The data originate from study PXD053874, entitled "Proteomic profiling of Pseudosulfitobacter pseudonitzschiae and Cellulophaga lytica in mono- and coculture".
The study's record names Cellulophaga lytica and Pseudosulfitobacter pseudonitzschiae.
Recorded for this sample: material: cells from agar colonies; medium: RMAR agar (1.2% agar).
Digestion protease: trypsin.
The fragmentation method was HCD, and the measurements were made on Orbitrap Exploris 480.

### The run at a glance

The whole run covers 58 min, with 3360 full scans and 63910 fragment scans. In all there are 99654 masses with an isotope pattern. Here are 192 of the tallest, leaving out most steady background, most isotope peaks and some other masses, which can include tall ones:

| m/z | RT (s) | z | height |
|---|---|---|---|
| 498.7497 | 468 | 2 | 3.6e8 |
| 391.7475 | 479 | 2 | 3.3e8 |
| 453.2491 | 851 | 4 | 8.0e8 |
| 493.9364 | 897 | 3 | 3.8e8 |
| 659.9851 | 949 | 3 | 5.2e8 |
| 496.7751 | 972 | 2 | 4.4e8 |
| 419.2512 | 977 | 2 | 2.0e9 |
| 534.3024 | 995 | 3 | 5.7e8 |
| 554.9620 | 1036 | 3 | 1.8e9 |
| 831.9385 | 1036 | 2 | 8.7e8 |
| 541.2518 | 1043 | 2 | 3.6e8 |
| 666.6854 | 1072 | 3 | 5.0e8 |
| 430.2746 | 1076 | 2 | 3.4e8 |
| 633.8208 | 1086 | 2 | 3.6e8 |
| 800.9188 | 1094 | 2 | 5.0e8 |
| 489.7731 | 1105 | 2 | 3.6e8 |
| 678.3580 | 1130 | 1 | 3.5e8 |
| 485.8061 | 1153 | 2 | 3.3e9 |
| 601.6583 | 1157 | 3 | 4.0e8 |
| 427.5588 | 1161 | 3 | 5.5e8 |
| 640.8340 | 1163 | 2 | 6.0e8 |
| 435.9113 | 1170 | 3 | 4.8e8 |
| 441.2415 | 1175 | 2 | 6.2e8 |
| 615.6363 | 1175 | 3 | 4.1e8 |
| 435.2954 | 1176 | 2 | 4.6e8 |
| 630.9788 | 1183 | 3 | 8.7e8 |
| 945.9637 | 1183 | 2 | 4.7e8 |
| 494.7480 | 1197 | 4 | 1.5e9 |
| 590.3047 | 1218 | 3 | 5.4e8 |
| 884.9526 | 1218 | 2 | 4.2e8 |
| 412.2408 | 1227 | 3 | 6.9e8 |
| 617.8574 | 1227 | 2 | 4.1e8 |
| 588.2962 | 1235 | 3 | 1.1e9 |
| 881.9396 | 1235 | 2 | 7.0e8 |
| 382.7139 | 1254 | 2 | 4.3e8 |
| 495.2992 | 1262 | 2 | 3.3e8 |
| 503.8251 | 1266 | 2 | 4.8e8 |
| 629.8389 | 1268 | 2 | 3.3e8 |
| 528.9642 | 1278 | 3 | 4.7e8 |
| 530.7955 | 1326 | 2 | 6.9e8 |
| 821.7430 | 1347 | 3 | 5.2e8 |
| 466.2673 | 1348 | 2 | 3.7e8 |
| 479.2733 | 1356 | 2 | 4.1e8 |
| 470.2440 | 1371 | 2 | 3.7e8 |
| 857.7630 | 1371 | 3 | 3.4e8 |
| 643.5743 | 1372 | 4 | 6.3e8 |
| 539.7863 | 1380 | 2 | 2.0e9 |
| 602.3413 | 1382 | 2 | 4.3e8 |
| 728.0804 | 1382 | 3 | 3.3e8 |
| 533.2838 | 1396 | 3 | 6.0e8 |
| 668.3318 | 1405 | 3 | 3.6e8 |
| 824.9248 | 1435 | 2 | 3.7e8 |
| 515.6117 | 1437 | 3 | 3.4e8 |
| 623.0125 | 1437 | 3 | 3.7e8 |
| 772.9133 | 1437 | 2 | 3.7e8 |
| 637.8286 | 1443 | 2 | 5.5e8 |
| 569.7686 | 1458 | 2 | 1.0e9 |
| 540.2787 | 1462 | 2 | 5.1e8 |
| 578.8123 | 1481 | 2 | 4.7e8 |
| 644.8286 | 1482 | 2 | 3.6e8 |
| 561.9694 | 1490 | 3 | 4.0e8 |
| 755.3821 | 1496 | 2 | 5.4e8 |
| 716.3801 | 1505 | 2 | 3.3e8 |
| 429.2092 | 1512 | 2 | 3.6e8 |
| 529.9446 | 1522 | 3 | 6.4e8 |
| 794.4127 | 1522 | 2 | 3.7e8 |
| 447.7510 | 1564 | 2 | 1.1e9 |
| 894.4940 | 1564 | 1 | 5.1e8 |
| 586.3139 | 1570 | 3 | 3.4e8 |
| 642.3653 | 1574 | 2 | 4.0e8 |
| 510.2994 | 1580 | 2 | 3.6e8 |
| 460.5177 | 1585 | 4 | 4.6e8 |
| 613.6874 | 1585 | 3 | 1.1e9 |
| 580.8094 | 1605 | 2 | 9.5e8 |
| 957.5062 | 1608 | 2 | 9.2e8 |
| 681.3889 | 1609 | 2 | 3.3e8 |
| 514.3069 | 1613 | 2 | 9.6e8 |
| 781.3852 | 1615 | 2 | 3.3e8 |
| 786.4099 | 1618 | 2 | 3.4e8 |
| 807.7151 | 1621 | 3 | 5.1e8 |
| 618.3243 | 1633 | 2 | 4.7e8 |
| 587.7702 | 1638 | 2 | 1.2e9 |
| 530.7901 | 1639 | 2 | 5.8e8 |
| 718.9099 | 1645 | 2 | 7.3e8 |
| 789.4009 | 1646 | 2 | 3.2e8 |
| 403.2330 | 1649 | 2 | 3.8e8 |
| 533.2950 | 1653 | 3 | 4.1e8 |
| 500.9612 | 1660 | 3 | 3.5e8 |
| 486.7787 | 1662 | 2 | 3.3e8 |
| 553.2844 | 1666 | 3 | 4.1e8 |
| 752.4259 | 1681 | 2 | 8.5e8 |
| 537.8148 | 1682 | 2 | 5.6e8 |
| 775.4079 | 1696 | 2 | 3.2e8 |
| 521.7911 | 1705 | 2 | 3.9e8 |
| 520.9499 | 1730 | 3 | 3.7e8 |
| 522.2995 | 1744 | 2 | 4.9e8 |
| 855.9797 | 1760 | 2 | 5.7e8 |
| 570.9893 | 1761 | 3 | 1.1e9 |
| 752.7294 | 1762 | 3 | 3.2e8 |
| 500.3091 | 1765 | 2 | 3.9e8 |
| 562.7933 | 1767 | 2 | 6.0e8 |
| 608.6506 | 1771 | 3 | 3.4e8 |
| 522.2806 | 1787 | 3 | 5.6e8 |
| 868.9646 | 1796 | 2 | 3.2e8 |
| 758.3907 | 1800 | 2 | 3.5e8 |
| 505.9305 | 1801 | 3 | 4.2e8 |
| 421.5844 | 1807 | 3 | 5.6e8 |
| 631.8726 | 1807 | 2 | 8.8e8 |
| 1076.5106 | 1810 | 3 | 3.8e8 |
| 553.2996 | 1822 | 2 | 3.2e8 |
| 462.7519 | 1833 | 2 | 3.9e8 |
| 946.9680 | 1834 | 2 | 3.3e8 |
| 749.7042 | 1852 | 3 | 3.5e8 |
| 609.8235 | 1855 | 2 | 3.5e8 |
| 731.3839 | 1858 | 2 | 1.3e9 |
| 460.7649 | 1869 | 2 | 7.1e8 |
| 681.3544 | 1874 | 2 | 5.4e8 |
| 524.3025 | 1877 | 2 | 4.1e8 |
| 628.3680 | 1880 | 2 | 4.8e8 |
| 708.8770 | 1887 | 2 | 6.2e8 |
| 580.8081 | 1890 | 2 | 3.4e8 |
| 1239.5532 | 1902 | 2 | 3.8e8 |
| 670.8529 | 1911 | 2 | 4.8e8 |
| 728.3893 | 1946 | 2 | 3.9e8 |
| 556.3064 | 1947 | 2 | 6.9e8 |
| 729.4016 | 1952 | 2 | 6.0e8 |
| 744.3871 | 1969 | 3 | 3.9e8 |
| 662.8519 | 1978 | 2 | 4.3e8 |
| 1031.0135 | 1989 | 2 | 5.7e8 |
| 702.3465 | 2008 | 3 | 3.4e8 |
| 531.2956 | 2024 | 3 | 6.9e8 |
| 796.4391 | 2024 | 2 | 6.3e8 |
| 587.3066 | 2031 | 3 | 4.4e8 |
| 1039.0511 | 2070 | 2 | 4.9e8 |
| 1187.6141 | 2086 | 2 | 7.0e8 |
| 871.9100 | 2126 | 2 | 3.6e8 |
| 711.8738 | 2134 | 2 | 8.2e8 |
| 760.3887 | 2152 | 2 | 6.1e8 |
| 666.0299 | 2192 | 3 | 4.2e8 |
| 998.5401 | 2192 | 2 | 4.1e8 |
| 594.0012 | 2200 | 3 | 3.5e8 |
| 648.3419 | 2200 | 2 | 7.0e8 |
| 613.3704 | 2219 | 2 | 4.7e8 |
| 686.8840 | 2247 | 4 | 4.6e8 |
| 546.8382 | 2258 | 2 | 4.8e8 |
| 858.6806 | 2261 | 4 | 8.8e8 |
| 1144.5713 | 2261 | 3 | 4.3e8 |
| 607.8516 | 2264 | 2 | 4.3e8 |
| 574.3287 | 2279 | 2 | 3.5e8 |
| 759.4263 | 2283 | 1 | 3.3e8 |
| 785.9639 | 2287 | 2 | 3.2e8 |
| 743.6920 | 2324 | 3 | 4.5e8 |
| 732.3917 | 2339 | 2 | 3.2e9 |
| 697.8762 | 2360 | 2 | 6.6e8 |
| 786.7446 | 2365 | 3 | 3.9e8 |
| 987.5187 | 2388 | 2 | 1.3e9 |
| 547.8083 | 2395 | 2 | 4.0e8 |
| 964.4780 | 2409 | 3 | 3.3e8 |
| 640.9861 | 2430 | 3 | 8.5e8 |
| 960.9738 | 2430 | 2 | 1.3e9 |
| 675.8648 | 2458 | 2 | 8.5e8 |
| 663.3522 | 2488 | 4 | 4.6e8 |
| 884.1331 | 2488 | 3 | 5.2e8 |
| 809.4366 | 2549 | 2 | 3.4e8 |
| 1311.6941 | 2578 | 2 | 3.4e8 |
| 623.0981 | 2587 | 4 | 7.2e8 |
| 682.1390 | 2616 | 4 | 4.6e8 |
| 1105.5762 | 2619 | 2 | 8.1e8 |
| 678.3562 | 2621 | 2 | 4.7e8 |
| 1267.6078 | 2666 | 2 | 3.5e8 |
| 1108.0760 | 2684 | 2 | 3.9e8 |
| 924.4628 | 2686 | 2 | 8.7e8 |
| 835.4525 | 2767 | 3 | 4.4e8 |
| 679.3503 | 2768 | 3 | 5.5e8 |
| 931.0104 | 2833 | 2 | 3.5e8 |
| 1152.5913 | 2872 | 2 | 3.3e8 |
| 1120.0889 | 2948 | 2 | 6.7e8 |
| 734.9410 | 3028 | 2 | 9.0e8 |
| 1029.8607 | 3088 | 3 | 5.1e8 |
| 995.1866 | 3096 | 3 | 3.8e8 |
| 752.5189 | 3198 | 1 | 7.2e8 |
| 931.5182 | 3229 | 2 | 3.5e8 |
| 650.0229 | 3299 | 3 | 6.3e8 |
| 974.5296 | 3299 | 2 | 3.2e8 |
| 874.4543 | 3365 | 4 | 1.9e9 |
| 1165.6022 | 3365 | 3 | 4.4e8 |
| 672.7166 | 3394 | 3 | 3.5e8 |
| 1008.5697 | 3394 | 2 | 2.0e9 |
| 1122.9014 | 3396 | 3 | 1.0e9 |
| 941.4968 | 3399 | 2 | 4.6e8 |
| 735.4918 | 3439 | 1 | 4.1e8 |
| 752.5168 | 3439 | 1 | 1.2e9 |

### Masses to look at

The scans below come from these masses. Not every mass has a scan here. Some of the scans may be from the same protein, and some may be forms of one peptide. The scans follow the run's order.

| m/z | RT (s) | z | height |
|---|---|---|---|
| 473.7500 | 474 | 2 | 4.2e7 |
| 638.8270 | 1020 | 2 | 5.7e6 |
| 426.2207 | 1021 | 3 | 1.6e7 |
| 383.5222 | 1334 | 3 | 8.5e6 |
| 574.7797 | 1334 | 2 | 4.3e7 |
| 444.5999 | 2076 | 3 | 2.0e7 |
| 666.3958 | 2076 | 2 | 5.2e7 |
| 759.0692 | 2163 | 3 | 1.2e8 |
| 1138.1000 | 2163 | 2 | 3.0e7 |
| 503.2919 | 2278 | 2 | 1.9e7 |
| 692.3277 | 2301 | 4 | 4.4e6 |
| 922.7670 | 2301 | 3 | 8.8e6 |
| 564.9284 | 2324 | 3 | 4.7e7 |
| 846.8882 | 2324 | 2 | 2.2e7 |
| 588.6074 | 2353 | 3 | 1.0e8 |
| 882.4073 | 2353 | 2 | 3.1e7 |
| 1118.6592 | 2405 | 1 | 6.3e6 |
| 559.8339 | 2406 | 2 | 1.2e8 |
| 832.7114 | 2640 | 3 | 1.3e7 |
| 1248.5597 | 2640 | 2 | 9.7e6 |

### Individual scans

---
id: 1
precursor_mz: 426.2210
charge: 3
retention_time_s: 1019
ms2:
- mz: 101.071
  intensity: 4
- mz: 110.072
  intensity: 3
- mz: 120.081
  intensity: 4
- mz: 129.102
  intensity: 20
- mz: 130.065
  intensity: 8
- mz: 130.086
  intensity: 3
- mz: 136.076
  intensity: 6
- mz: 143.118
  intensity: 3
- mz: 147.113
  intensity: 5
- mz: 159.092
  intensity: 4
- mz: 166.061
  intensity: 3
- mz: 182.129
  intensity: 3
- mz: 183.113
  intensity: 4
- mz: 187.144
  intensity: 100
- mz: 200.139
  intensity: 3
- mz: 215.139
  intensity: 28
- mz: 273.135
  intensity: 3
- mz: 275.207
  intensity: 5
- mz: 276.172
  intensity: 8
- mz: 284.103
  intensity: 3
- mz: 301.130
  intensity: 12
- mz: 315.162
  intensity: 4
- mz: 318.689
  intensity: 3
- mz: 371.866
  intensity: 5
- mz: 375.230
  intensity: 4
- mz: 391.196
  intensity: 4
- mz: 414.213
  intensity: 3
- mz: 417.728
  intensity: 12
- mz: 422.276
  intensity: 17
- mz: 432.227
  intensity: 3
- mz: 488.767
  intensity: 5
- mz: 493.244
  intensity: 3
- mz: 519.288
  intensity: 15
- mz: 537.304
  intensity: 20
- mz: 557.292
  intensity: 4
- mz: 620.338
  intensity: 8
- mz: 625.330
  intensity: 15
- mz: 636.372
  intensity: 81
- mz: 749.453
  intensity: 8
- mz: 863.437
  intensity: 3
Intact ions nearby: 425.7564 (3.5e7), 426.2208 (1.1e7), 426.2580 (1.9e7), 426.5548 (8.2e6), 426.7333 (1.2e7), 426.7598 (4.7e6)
Rank 1: YHLGWTSERK, probability 99%
Protein: oxoglutarate dehydrogenase (succinyl-transferring) (Celly_1820, F0RC09)
Explained peaks:
y1 147.11
y4 519.29
y5 620.34
y7 863.44
y7^2 432.23
y8^2 488.77
y9^2 557.29
y9^3 371.87
b2 301.13
b3 414.21
y1-H2O 129.10
y1-NH3 130.09
a2 273.14
imm H 110.07
imm Y 136.08
imm W 159.09
Another precursor seems to contribute: TLVDFKK, 2+, precursor 425.76. Ions: b2 215.14, y2 275.21, y3 422.28, y4 537.30, y5 636.37, y6 749.45

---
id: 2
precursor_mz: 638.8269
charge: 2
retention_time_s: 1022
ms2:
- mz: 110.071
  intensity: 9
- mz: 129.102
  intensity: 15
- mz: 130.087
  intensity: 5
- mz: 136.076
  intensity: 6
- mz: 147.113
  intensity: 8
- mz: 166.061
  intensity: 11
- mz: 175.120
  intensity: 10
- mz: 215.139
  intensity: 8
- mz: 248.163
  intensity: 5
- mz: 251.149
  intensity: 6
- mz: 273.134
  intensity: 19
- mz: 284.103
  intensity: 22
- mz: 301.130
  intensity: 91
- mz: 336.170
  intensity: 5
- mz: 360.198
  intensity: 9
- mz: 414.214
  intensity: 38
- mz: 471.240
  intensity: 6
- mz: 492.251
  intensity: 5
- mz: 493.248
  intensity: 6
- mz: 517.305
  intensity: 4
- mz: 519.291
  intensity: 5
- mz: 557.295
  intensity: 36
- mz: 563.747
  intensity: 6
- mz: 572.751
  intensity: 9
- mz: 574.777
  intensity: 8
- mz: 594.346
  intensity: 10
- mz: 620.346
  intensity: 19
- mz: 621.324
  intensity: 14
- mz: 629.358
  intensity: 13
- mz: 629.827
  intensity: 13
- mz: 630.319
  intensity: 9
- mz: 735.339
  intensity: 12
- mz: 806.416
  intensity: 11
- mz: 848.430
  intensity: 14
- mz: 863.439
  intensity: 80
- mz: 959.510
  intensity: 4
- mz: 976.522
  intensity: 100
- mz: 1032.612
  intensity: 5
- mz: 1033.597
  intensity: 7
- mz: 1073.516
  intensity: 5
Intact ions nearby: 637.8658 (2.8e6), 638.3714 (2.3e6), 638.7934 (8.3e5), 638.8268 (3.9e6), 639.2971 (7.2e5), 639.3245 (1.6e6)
The same neutral mass as scan 1, in a different charge state and at about the same time. The peaks in common include that scan's b2, b3, y1, y4, y7 and y9^2.
Rank 1: YHLGWTSERK, probability 99%
Protein: oxoglutarate dehydrogenase (succinyl-transferring) (Celly_1820, F0RC09)
Explained peaks:
y1 147.11
y4 519.29
y6 806.42
y7 863.44
y8 976.52
y9^2 557.30
b2 301.13
b3 414.21
b4 471.24
y1-H2O 129.10
y1-NH3 130.09
a2 273.13
p-H2O^2 629.83
p-NH3^2 630.32
internal-HL 251.15
imm H 110.07
imm Y 136.08

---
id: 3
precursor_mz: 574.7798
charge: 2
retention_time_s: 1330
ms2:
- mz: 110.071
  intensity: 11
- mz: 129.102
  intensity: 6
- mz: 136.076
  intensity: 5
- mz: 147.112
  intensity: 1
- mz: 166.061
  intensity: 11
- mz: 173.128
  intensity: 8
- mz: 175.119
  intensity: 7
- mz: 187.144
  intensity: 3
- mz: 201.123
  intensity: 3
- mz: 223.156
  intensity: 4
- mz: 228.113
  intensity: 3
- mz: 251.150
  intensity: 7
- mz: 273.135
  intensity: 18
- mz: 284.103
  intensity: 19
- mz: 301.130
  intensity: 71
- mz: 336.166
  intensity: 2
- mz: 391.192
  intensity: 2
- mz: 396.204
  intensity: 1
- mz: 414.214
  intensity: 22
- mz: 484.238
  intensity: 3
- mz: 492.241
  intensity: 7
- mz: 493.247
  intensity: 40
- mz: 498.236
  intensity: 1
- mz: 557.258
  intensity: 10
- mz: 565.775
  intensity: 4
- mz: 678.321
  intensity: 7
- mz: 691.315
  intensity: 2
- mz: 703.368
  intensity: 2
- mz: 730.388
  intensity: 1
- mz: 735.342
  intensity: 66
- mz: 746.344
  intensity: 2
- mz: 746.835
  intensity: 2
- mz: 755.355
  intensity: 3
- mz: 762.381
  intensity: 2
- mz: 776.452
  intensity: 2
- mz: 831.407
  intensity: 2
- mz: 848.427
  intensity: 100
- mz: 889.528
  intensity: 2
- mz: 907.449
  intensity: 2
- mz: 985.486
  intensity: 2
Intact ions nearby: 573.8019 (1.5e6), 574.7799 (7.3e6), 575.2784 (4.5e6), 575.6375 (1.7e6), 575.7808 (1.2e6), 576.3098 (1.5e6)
Relative to scan 2, this peptide measures about 128.09 Da lighter. Shared peaks include scan 2's b2 and b3. Shifted by that mass, divided by the ion's charge: scan 2's y4 to 391.19 (y3 here), y6 to 678.32 (y5 here), y7 to 735.34 (y6 here), y8 to 848.43 (y7 here), y9^2 to 493.25 (y8^2 here).
Rank 1: YHLGWTSER, probability 99%
Protein: oxoglutarate dehydrogenase (succinyl-transferring) (Celly_1820, F0RC09)
Explained peaks:
y1 175.12
y3 391.19
y4 492.24
y5 678.32
y6 735.34
y7 848.43
y8 985.49
y8^2 493.25
b2 301.13
b3 414.21
y7-NH3 831.41
y8-H2O^2 484.24
b3-H2O 396.20
a2 273.14
p-H2O^2 565.78
internal-HL-CO 223.16
internal-HL 251.15
imm H 110.07
imm Y 136.08

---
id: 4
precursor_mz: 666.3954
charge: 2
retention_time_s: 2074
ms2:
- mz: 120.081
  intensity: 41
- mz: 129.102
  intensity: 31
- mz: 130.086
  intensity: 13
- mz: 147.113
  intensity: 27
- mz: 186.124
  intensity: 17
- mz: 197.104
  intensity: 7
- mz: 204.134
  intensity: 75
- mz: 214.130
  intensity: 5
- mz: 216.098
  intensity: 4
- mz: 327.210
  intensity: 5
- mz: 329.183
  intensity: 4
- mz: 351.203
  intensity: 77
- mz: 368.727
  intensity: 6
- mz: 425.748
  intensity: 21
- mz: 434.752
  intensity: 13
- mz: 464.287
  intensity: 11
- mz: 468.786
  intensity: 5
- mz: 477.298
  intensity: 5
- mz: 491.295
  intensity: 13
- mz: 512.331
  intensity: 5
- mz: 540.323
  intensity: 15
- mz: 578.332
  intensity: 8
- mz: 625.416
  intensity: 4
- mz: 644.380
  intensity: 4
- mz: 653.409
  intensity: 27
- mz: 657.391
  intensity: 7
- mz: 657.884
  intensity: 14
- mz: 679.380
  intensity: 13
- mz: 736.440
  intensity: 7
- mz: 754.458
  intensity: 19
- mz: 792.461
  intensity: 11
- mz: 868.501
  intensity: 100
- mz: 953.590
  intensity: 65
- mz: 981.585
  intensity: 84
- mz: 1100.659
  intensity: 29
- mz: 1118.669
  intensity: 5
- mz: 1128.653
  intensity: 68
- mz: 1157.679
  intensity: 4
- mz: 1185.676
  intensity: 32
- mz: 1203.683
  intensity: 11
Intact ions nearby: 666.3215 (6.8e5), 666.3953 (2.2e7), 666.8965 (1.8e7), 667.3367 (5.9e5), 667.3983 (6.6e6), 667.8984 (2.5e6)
Rank 1: GRLNVLTNIFGK, probability 99%
Protein: oxoglutarate dehydrogenase (succinyl-transferring) (Celly_1820, F0RC09)
Explained peaks:
y1 147.11
y2 204.13
y3 351.20
y4 464.29
y5 578.33
y6 679.38
y7 792.46
b2 214.13
b5 540.32
b6 653.41
b7 754.46
b8 868.50
b8^2 434.75
b9 981.59
b9^2 491.30
b10 1128.65
b11 1185.68
y1-H2O 129.10
y1-NH3 130.09
y2-H2O 186.12
b2-NH3 197.10
b7-H2O 736.44
b7-H2O^2 368.73
b8-H2O^2 425.75
a5 512.33
a6 625.42
a9 953.59
a10 1100.66
a11 1157.68
p-H2O^2 657.39
p-NH3^2 657.88
internal-TN 216.10
internal-LTN 329.18
imm F 120.08

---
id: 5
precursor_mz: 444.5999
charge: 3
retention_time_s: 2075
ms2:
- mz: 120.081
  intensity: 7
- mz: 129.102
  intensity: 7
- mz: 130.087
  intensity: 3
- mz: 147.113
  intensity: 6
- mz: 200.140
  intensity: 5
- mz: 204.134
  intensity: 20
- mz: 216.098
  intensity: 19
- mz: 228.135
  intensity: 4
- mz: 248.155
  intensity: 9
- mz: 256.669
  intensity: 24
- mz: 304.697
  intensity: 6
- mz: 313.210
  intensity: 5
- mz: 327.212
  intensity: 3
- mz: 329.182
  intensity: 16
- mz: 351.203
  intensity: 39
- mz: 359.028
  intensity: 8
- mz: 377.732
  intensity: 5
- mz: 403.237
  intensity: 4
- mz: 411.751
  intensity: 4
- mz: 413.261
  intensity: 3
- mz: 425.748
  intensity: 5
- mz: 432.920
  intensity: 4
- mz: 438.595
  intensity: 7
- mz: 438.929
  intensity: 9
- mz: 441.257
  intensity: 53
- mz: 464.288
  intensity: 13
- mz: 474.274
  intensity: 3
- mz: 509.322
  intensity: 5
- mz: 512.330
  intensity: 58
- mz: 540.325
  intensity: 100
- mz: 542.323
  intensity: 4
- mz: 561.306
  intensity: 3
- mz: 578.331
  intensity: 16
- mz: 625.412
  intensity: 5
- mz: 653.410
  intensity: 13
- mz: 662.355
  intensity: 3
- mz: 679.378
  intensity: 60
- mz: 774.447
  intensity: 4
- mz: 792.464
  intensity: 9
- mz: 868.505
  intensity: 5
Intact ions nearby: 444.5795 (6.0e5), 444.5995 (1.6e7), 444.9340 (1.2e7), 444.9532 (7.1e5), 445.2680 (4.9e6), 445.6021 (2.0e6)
The same neutral mass as scan 4, in a different charge state and at about the same time. The peaks in common include scan 4's b8, y1, y2, y3, y4, y5, y6 and y7.
Rank 1: GRLNVLTNIFGK, probability 99%
Protein: oxoglutarate dehydrogenase (succinyl-transferring) (Celly_1820, F0RC09)
Explained peaks:
y1 147.11
y2 204.13
y3 351.20
y4 464.29
y5 578.33
y6 679.38
y7 792.46
b3 327.21
b4 441.26
b5 540.33
b6 653.41
b7^2 377.73
b8 868.51
y1-H2O 129.10
y1-NH3 130.09
y5-NH3 561.31
y6-NH3 662.36
y7-H2O 774.45
b8-H2O^2 425.75
a4 413.26
a5 512.33
a6 625.41
p-H2O^3 438.60
internal-LN-CO 200.14
internal-TN 216.10
internal-LN 228.14
internal-LTN 329.18
imm F 120.08
p-H2O^3 isotope 438.93

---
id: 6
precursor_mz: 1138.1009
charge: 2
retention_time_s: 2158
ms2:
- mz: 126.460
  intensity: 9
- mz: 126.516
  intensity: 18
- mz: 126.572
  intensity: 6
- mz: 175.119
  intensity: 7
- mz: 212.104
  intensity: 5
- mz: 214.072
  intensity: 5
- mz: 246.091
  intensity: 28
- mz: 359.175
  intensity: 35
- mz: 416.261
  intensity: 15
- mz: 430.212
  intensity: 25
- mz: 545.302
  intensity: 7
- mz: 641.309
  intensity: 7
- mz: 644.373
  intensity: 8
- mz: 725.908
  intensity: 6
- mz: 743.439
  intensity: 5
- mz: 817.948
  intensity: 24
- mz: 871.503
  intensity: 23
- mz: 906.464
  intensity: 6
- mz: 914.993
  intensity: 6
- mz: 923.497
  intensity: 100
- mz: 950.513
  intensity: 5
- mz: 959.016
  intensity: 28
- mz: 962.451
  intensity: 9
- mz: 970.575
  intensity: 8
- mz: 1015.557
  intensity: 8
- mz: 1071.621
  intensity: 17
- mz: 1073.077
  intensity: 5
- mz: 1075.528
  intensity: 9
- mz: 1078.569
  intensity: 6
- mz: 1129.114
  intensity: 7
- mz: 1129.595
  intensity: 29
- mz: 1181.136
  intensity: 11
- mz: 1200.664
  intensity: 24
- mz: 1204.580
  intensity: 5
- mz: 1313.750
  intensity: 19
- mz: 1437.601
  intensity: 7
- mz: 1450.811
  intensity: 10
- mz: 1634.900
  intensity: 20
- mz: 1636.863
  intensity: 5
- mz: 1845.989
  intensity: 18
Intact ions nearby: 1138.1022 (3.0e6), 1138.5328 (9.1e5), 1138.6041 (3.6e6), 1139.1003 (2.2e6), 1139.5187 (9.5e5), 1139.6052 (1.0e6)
Rank 1: MNIAPNPSHLETVGAVVEGIAR, probability 99%
Protein: oxoglutarate dehydrogenase (succinyl-transferring) (Celly_1820, F0RC09)
Explained peaks:
y1 175.12
y4 416.26
y5 545.30
y6 644.37
y7 743.44
y9 871.50
y10 970.58
y11 1071.62
y12 1200.66
y13 1313.75
y14 1450.81
y14^2 725.91
y16 1634.90
y16^2 817.95
y18 1845.99
y18^2 923.50
y19^2 959.02
y20^2 1015.56
b2 246.09
b3 359.18
b4 430.21
b6 641.31
b9 962.45
b10 1075.53
b11 1204.58
y18-NH3^2 914.99
p-NH3^2 1129.60
internal-PN 212.10

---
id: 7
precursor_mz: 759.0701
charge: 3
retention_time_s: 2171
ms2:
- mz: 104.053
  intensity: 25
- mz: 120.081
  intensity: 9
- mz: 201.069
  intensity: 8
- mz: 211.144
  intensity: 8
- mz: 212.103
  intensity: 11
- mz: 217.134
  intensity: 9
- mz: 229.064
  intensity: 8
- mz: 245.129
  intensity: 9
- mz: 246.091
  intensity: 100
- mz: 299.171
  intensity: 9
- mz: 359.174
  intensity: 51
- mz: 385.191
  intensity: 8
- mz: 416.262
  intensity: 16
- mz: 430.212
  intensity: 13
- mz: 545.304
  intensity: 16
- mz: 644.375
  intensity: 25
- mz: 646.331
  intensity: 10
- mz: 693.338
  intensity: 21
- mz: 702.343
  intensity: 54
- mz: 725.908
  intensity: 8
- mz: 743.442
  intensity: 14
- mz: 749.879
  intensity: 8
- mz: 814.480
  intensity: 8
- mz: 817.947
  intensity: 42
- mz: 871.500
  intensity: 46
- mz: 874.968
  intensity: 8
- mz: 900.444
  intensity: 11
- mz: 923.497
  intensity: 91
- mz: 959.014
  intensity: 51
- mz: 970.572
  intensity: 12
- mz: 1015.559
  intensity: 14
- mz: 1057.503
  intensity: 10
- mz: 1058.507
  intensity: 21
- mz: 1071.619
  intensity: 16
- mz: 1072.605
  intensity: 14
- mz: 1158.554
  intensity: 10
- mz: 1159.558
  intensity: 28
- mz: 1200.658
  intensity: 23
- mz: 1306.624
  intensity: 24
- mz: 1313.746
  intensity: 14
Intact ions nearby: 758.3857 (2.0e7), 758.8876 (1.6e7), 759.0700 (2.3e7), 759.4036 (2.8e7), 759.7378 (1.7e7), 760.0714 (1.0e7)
The same neutral mass as scan 6, in a different charge state and at about the same time. Shared peaks include scan 6's y11, y12, y13, y14^2, y16^2, y18^2, y19^2 and y20^2.
Rank 1: MNIAPNPSHLETVGAVVEGIAR, probability 99%
Protein: oxoglutarate dehydrogenase (succinyl-transferring) (Celly_1820, F0RC09)
Explained peaks:
y4 416.26
y5 545.30
y6 644.38
y7 743.44
y8 814.48
y9 871.50
y10 970.57
y11 1071.62
y12 1200.66
y13 1313.75
y14^2 725.91
y16^2 817.95
y17^2 874.97
y18^2 923.50
y19^2 959.01
y20^2 1015.56
b2 246.09
b3 359.17
b4 430.21
b2-NH3 229.06
b10-NH3 1058.51
internal-PN 212.10
internal-NIA 299.17
internal-PNPSHL 646.33
imm M 104.05

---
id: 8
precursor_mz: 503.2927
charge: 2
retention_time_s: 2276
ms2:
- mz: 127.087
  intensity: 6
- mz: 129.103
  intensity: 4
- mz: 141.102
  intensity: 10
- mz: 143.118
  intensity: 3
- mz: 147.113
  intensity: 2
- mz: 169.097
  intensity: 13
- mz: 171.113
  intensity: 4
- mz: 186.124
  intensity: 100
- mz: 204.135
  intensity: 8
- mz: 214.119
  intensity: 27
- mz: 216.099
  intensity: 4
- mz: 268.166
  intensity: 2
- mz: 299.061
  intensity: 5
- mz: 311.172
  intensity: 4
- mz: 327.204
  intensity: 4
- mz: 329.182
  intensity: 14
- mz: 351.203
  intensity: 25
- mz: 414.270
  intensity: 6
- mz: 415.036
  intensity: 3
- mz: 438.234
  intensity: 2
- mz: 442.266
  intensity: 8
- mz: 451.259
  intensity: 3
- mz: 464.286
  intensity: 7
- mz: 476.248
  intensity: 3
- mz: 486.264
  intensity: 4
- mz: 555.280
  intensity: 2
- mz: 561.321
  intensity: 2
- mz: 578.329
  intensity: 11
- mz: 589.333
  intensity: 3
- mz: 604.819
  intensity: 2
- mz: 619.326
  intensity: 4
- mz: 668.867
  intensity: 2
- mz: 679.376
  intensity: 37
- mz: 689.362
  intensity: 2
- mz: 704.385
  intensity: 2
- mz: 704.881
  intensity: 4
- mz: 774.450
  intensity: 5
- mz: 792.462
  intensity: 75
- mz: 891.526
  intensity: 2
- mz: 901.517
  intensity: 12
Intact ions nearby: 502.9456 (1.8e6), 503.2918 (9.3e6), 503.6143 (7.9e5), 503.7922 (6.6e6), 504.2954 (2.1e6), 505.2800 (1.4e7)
Compared with scan 4, this peptide measures about 326.21 Da lighter. The peaks in common include scan 4's y1, y2, y3, y4, y5, y6 and y7. Shifted by that mass: that scan's b5 to 214.12 (b2 here), b6 to 327.20 (b3 here).
Rank 1: NVLTNIFGK, probability 99%
Protein: oxoglutarate dehydrogenase (succinyl-transferring) (Celly_1820, F0RC09)
Explained peaks:
y1 147.11
y2 204.14
y3 351.20
y4 464.29
y5 578.33
y6 679.38
y7 792.46
y8 891.53
b2 214.12
b3 327.20
y1-H2O 129.10
y7-H2O 774.45
a2 186.12
internal-TN 216.10
internal-LTN-H2O 311.17
internal-LTN 329.18
internal-LTNI 442.27
internal-TNIF 476.25

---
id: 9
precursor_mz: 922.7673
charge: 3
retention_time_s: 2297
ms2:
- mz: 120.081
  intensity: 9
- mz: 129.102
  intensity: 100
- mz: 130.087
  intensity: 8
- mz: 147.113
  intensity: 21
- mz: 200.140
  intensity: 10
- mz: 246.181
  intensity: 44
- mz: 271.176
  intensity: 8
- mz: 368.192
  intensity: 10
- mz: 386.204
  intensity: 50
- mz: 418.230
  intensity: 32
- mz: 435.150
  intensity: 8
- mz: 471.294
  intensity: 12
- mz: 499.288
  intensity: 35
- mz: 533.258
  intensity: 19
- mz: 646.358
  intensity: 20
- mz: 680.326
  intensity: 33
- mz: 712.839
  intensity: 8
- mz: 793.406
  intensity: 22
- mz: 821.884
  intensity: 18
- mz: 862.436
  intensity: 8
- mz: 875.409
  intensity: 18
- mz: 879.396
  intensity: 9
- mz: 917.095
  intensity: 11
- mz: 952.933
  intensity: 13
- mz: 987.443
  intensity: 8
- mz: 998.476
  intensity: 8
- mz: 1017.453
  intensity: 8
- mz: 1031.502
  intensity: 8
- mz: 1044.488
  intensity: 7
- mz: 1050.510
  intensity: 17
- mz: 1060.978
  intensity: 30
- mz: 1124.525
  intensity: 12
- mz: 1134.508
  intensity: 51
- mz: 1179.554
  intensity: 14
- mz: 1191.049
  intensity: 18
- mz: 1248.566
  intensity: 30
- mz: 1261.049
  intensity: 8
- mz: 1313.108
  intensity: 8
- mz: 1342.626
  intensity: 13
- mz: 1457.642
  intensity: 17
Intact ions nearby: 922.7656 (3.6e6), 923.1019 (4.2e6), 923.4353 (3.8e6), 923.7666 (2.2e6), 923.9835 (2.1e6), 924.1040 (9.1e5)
Rank 1: AAKDIFSEFDGKDYEQEIFDGDVK, probability 99%
Protein: oxoglutarate dehydrogenase (succinyl-transferring) (Celly_1820, F0RC09)
Explained peaks:
y1 147.11
y2 246.18
y4 418.23
y5 533.26
y6 680.33
y7 793.41
y9 1050.51
y10 1179.55
y11 1342.63
y12 1457.64
y14^2 821.88
y15^2 879.40
y16^2 952.93
y17^2 1017.45
y18^2 1060.98
y19^2 1134.51
y20^2 1191.05
y21^2 1248.57
y22^3 875.41
b3 271.18
b4 386.20
b5 499.29
b6 646.36
b8 862.44
b10 1124.53
b13^2 712.84
b17^2 987.44
b22^2 1261.05
y1-H2O 129.10
y1-NH3 130.09
b4-H2O 368.19
a5 471.29
p-NH3^3 917.10
internal-AK 200.14
internal-FDGD 435.15
imm F 120.08

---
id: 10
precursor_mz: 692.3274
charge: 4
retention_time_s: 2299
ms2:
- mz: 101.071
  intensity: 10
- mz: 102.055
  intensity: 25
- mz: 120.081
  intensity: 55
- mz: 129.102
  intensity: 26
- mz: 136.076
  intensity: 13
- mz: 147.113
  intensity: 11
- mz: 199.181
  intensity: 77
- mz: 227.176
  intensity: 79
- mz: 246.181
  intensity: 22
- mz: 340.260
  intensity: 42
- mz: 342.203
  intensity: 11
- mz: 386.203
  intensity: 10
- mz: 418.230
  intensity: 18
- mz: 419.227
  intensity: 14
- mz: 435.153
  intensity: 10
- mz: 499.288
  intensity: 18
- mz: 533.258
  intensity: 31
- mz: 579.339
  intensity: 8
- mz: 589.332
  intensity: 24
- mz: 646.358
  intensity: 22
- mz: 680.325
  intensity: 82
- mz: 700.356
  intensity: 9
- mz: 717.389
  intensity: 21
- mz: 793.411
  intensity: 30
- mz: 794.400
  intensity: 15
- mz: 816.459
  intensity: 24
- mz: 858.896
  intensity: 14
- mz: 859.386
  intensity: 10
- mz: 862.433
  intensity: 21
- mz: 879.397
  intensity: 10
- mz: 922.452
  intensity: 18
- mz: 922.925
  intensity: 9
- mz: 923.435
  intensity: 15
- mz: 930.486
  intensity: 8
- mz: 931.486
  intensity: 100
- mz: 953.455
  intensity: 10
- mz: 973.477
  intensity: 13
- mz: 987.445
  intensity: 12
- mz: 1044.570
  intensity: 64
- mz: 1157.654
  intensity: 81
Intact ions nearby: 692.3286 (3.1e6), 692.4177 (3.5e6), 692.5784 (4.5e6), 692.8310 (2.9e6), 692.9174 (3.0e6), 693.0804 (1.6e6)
Same neutral mass as scan 9, in a different charge state and at about the same time. Recurring here: scan 9's b17^2, y1, y2, y4, y5, y6, y7 and y15^2.
Rank 1: AAKDIFSEFDGKDYEQEIFDGDVK, probability 99%
Protein: oxoglutarate dehydrogenase (succinyl-transferring) (Celly_1820, F0RC09)
Explained peaks:
y1 147.11
y2 246.18
y4 418.23
y5 533.26
y6 680.33
y7 793.41
y8 922.45
y15^2 879.40
b4 386.20
b5 499.29
b6 646.36
b8 862.43
b15^2 858.90
b16^2 922.93
b17^2 987.45
y1-H2O 129.10
internal-FDGD 435.15
imm Q 101.07
imm E 102.06
imm F 120.08
imm Y 136.08
Another precursor seems to contribute: LILIDVQGLTGNK, 2+, precursor 692.42. Ions: b2 227.18, b3 340.26, y4 419.23, y6 589.33, y7 717.39, y8 816.46, y9 931.49, y10 1044.57, y11 1157.65

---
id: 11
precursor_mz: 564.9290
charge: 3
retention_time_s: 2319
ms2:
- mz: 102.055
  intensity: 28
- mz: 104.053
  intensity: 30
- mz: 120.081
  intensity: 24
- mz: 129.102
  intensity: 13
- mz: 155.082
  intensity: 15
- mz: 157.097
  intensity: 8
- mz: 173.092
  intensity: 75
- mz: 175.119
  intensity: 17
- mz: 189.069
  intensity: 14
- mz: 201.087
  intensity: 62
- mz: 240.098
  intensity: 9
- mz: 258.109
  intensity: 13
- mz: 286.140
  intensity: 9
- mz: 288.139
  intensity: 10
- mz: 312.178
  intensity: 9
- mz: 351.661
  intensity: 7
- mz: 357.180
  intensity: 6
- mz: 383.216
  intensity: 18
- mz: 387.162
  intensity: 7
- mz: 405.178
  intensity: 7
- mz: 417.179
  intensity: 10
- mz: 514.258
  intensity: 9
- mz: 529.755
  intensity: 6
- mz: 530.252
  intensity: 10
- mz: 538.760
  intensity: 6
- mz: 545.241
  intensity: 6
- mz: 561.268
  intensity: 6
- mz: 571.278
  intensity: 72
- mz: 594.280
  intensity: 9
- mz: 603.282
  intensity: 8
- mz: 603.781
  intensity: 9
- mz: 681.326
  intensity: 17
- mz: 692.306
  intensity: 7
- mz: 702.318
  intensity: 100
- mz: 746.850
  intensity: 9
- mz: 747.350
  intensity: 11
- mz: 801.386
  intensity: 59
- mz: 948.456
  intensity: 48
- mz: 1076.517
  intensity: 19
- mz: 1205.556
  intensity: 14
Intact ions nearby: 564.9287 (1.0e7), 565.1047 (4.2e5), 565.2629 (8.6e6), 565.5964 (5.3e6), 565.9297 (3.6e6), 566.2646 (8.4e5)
Rank 1: AEMGVEQFVMGMAHR, probability 99%
Protein: oxoglutarate dehydrogenase (succinyl-transferring) (Celly_1820, F0RC09)
Explained peaks:
y1 175.12
y2 312.18
y3 383.22
y4 514.26
y5 571.28
y5^2 286.14
y6 702.32
y6^2 351.66
y7 801.39
y8 948.46
y9 1076.52
y9^2 538.76
y10 1205.56
y10^2 603.28
y12^2 681.33
y13^2 746.85
b2 201.09
y9-NH3^2 530.25
y10-H2O^2 594.28
a2 173.09
internal-GV-CO 129.10
internal-GV 157.10
internal-MG 189.07
internal-EQ-H2O 240.10
internal-EQ 258.11
internal-MGV 288.14
internal-VEQ 357.18
internal-EQF 405.18
internal-EMGV 417.18
imm E 102.06
imm M 104.05
imm F 120.08
y10^2 isotope 603.78
y13^2 isotope 747.35

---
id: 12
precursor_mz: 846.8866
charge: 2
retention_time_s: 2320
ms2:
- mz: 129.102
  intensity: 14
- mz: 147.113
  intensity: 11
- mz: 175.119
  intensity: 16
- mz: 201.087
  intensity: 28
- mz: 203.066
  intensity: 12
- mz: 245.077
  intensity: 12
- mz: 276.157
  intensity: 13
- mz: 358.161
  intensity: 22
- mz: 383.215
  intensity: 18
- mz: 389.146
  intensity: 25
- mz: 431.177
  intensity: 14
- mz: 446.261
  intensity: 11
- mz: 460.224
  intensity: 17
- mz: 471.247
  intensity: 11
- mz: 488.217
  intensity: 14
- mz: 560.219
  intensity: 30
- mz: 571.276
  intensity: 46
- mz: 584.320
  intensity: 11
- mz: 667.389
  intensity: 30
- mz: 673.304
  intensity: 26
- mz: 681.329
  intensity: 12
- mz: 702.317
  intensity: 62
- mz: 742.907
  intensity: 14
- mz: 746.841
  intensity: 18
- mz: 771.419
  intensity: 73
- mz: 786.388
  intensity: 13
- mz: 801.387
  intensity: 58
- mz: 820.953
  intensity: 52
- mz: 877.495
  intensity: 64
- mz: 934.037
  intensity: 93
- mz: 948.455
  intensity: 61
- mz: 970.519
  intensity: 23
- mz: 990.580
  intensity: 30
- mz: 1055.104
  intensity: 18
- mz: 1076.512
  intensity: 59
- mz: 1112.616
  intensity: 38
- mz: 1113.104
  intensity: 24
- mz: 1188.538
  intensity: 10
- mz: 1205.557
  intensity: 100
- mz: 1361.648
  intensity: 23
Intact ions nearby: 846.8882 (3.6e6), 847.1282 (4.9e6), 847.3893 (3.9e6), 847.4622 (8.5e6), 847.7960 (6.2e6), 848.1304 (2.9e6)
Same neutral mass as scan 11, in a different charge state and at about the same time. Recurring here: that scan's y5, y6, y7, y8, y9, y10, y12^2 and y13^2.
Rank 1: AEMGVEQFVMGMAHR, probability 99%
Protein: oxoglutarate dehydrogenase (succinyl-transferring) (Celly_1820, F0RC09)
Explained peaks:
y1 175.12
y3 383.22
y5 571.28
y6 702.32
y7 801.39
y8 948.46
y9 1076.51
y10 1205.56
y12 1361.65
y12^2 681.33
y13^2 746.84
b2 201.09
b4 389.15
b5 488.22
y10-NH3 1188.54
a5 460.22

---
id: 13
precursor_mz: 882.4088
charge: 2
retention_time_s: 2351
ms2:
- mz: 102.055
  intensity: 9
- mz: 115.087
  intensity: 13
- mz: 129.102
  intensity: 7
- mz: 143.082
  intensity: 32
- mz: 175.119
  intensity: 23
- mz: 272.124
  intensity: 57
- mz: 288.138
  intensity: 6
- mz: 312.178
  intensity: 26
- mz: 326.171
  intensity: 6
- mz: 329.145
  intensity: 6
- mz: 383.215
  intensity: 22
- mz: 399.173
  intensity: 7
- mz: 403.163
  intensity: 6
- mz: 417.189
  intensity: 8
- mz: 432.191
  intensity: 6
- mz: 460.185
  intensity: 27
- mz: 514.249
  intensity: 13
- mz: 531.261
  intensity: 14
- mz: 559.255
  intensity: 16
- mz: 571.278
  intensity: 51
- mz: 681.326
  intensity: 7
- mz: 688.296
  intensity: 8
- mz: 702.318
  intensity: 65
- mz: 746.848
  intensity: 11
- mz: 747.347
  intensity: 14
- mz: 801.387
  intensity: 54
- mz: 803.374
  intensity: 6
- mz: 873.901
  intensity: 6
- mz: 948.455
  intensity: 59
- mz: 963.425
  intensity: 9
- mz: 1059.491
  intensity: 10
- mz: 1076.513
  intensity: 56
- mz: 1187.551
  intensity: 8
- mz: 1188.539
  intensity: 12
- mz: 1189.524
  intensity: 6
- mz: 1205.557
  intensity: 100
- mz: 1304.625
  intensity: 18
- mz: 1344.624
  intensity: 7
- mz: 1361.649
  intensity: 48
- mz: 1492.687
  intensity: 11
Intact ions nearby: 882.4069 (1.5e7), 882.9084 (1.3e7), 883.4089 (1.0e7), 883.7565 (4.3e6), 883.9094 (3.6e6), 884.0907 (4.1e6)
Relative to scan 11, the neutral mass is about 71.04 Da heavier. The peaks in common include that scan's y5, y6, y7, y8, y9, y10, y12^2 and y13^2. Shifted by that mass: that scan's b2 to 272.12 (b3 here).
Rank 1: AAEMGVEQFVMGMAHR, probability 99%
Protein: oxoglutarate dehydrogenase (succinyl-transferring) (Celly_1820, F0RC09)
Explained peaks:
y1 175.12
y2 312.18
y3 383.22
y5 571.28
y6 702.32
y7 801.39
y8 948.46
y9 1076.51
y10 1205.56
y11 1304.63
y12 1361.65
y12^2 681.33
y13 1492.69
y13^2 746.85
b2 143.08
b3 272.12
b4 403.16
b5 460.19
b6 559.26
b7 688.30
b9 963.43
y9-NH3 1059.49
y10-H2O 1187.55
y10-NH3 1188.54
y12-NH3 1344.62
a2 115.09
a5 432.19
a6 531.26
internal-MGV 288.14
imm E 102.06
y13^2 isotope 747.35

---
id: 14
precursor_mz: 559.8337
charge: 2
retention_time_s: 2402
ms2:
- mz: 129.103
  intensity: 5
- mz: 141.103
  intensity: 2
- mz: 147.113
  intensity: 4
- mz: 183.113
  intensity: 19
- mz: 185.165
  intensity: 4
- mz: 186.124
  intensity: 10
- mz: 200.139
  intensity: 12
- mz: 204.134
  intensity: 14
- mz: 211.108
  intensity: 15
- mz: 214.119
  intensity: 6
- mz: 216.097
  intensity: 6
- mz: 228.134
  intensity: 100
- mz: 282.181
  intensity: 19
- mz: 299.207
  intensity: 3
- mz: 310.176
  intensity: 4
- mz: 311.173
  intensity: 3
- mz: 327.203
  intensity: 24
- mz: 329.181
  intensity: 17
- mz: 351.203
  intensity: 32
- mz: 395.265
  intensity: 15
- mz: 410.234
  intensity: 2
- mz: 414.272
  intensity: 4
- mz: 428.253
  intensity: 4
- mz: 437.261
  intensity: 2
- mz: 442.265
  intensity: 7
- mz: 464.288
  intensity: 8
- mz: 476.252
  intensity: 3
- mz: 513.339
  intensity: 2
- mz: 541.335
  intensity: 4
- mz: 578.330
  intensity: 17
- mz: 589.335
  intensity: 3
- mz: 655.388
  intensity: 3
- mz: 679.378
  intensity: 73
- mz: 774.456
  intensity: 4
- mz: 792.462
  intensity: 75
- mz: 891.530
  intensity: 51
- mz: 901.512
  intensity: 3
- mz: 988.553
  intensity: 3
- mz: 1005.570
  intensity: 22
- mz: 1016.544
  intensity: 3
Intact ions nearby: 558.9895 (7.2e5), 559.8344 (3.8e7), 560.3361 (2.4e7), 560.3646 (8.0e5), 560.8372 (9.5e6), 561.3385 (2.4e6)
Relative to scan 8, the neutral mass is about 113.08 Da heavier. The peaks in common include scan 8's y1, y2, y3, y4, y5, y6, y7 and y8. Shifted by that mass: scan 8's b2 to 327.20 (b3 here).
Rank 1: LNVLTNIFGK, probability 99%
Protein: oxoglutarate dehydrogenase (succinyl-transferring) (Celly_1820, F0RC09)
Explained peaks:
y1 147.11
y2 204.13
y3 351.20
y4 464.29
y5 578.33
y6 679.38
y7 792.46
y8 891.53
y9 1005.57
b2 228.13
b3 327.20
b5 541.34
y1-H2O 129.10
y2-H2O 186.12
y7-H2O 774.46
y8-H2O^2 437.26
y9-NH3 988.55
b2-NH3 211.11
b3-NH3 310.18
a2 200.14
a3 299.21
a5 513.34
internal-NV 214.12
internal-TN 216.10
internal-LTN-H2O 311.17
internal-LTN 329.18
internal-NVLT 428.25
internal-LTNI 442.27
internal-TNIF 476.25

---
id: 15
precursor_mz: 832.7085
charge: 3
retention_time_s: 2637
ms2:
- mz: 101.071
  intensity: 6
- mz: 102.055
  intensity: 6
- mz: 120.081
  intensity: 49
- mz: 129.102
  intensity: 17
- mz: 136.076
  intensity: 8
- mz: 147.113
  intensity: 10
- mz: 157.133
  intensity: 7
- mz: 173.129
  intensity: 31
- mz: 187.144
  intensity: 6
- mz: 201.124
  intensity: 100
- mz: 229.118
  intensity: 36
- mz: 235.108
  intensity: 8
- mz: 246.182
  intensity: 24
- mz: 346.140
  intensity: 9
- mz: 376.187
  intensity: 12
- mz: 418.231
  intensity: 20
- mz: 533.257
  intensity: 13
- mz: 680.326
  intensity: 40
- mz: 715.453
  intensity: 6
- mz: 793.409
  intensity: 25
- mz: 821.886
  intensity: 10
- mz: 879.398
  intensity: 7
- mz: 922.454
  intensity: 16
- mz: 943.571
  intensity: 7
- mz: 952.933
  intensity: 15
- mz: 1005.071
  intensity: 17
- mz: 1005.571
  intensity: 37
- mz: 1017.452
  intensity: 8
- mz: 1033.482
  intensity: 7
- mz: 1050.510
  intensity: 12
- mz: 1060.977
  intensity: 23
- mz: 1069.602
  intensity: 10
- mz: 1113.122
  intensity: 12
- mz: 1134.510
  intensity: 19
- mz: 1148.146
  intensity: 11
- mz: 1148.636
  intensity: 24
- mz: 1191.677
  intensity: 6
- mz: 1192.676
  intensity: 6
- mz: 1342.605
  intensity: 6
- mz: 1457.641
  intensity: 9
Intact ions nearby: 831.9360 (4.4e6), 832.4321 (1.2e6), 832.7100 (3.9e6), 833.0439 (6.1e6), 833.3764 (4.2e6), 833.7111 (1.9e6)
Against scan 9, this peptide measures about 270.18 Da lighter. The peaks in common include that scan's y11, y12, y14^2, y15^2, y16^2, y17^2, y18^2 and y19^2. Moved by the same mass: scan 9's b5 to 229.12 (b2 here), b6 to 376.19 (b3 here).
Rank 1: DIFSEFDGKDYEQEIFDGDVK, probability 99%
Protein: oxoglutarate dehydrogenase (succinyl-transferring) (Celly_1820, F0RC09)
Explained peaks:
y1 147.11
y2 246.18
y4 418.23
y5 533.26
y6 680.33
y7 793.41
y8 922.45
y9 1050.51
y11 1342.61
y12 1457.64
y14^2 821.89
y15^2 879.40
y16^2 952.93
y17^2 1017.45
y18^2 1060.98
y19^2 1134.51
b2 229.12
b3 376.19
y1-H2O 129.10
y9-NH3 1033.48
a2 201.12
internal-FS 235.11
imm Q 101.07
imm E 102.06
imm F 120.08
imm Y 136.08

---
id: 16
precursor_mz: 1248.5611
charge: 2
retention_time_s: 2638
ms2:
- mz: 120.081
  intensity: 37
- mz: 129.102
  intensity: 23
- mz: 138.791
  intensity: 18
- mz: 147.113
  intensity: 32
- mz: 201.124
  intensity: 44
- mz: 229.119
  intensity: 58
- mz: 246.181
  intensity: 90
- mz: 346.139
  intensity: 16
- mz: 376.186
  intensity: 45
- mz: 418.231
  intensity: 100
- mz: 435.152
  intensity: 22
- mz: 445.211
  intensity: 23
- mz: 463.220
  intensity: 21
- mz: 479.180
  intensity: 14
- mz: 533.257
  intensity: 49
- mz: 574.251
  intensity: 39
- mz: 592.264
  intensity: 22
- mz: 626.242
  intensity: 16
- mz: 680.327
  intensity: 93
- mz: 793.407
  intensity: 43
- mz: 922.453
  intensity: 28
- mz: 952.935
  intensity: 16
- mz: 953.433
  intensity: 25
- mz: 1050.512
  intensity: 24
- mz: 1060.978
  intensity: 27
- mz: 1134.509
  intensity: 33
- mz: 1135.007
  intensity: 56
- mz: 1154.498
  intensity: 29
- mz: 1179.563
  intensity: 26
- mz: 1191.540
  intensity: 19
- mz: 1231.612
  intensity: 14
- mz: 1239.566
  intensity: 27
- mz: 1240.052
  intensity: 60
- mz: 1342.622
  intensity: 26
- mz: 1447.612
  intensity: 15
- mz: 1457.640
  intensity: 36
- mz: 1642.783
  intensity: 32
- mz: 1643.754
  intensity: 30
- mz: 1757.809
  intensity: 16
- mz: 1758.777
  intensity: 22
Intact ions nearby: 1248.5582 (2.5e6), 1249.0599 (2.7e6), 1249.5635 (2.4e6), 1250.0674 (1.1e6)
Same neutral mass as scan 15, in a different charge state and at about the same time. Shared peaks include scan 15's y7, y8, y9, y11, y12, y16^2, y18^2 and y19^2.
Rank 1: DIFSEFDGKDYEQEIFDGDVK, probability 99%
Protein: oxoglutarate dehydrogenase (succinyl-transferring) (Celly_1820, F0RC09)
Explained peaks:
y1 147.11
y2 246.18
y4 418.23
y5 533.26
y6 680.33
y7 793.41
y8 922.45
y9 1050.51
y10 1179.56
y11 1342.62
y12 1457.64
y14 1642.78
y15 1757.81
y16^2 952.94
y18^2 1060.98
y19^2 1134.51
b2 229.12
b3 376.19
b4 463.22
b5 592.26
b10 1154.50
y1-H2O 129.10
b4-H2O 445.21
b5-H2O 574.25
a2 201.12
p-H2O^2 1239.57
p-NH3^2 1240.05
internal-FDGD 435.15
internal-SEFD 479.18
imm F 120.08
y16^2 isotope 953.43
y19^2 isotope 1135.01

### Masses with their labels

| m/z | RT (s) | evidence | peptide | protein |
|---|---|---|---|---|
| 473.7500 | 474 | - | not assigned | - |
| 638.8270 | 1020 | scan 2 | YHLGWTSERK | oxoglutarate dehydrogenase (succinyl-transferring) (F0RC09) |
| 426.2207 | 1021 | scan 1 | YHLGWTSERK | oxoglutarate dehydrogenase (succinyl-transferring) (F0RC09) |
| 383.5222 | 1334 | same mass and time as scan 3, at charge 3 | YHLGWTSER | oxoglutarate dehydrogenase (succinyl-transferring) (F0RC09) |
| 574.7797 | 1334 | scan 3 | YHLGWTSER | oxoglutarate dehydrogenase (succinyl-transferring) (F0RC09) |
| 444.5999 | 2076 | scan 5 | GRLNVLTNIFGK | oxoglutarate dehydrogenase (succinyl-transferring) (F0RC09) |
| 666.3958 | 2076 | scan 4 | GRLNVLTNIFGK | oxoglutarate dehydrogenase (succinyl-transferring) (F0RC09) |
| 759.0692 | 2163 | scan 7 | MNIAPNPSHLETVGAVVEGIAR | oxoglutarate dehydrogenase (succinyl-transferring) (F0RC09) |
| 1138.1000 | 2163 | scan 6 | MNIAPNPSHLETVGAVVEGIAR | oxoglutarate dehydrogenase (succinyl-transferring) (F0RC09) |
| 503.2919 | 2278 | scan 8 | NVLTNIFGK | oxoglutarate dehydrogenase (succinyl-transferring) (F0RC09) |
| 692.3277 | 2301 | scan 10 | AAKDIFSEFDGKDYEQEIFDGDVK | oxoglutarate dehydrogenase (succinyl-transferring) (F0RC09) |
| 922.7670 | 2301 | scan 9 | AAKDIFSEFDGKDYEQEIFDGDVK | oxoglutarate dehydrogenase (succinyl-transferring) (F0RC09) |
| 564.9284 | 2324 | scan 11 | AEMGVEQFVMGMAHR | oxoglutarate dehydrogenase (succinyl-transferring) (F0RC09) |
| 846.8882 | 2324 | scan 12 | AEMGVEQFVMGMAHR | oxoglutarate dehydrogenase (succinyl-transferring) (F0RC09) |
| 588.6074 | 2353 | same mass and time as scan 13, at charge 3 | AAEMGVEQFVMGMAHR | oxoglutarate dehydrogenase (succinyl-transferring) (F0RC09) |
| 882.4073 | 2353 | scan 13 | AAEMGVEQFVMGMAHR | oxoglutarate dehydrogenase (succinyl-transferring) (F0RC09) |
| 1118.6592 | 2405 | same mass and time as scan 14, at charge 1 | LNVLTNIFGK | oxoglutarate dehydrogenase (succinyl-transferring) (F0RC09) |
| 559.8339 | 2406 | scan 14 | LNVLTNIFGK | oxoglutarate dehydrogenase (succinyl-transferring) (F0RC09) |
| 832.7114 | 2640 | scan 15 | DIFSEFDGKDYEQEIFDGDVK | oxoglutarate dehydrogenase (succinyl-transferring) (F0RC09) |
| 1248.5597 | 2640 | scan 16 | DIFSEFDGKDYEQEIFDGDVK | oxoglutarate dehydrogenase (succinyl-transferring) (F0RC09) |

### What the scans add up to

- Scans 1, 2, 3, 4, 5, 6, 7, 8, 9, 10, 11, 12, 13, 14, 15 and 16: 10 peptides of oxoglutarate dehydrogenase (succinyl-transferring) (Celly_1820, F0RC09). These scans cover residues 226-287 and 296-317 of its 922 residues.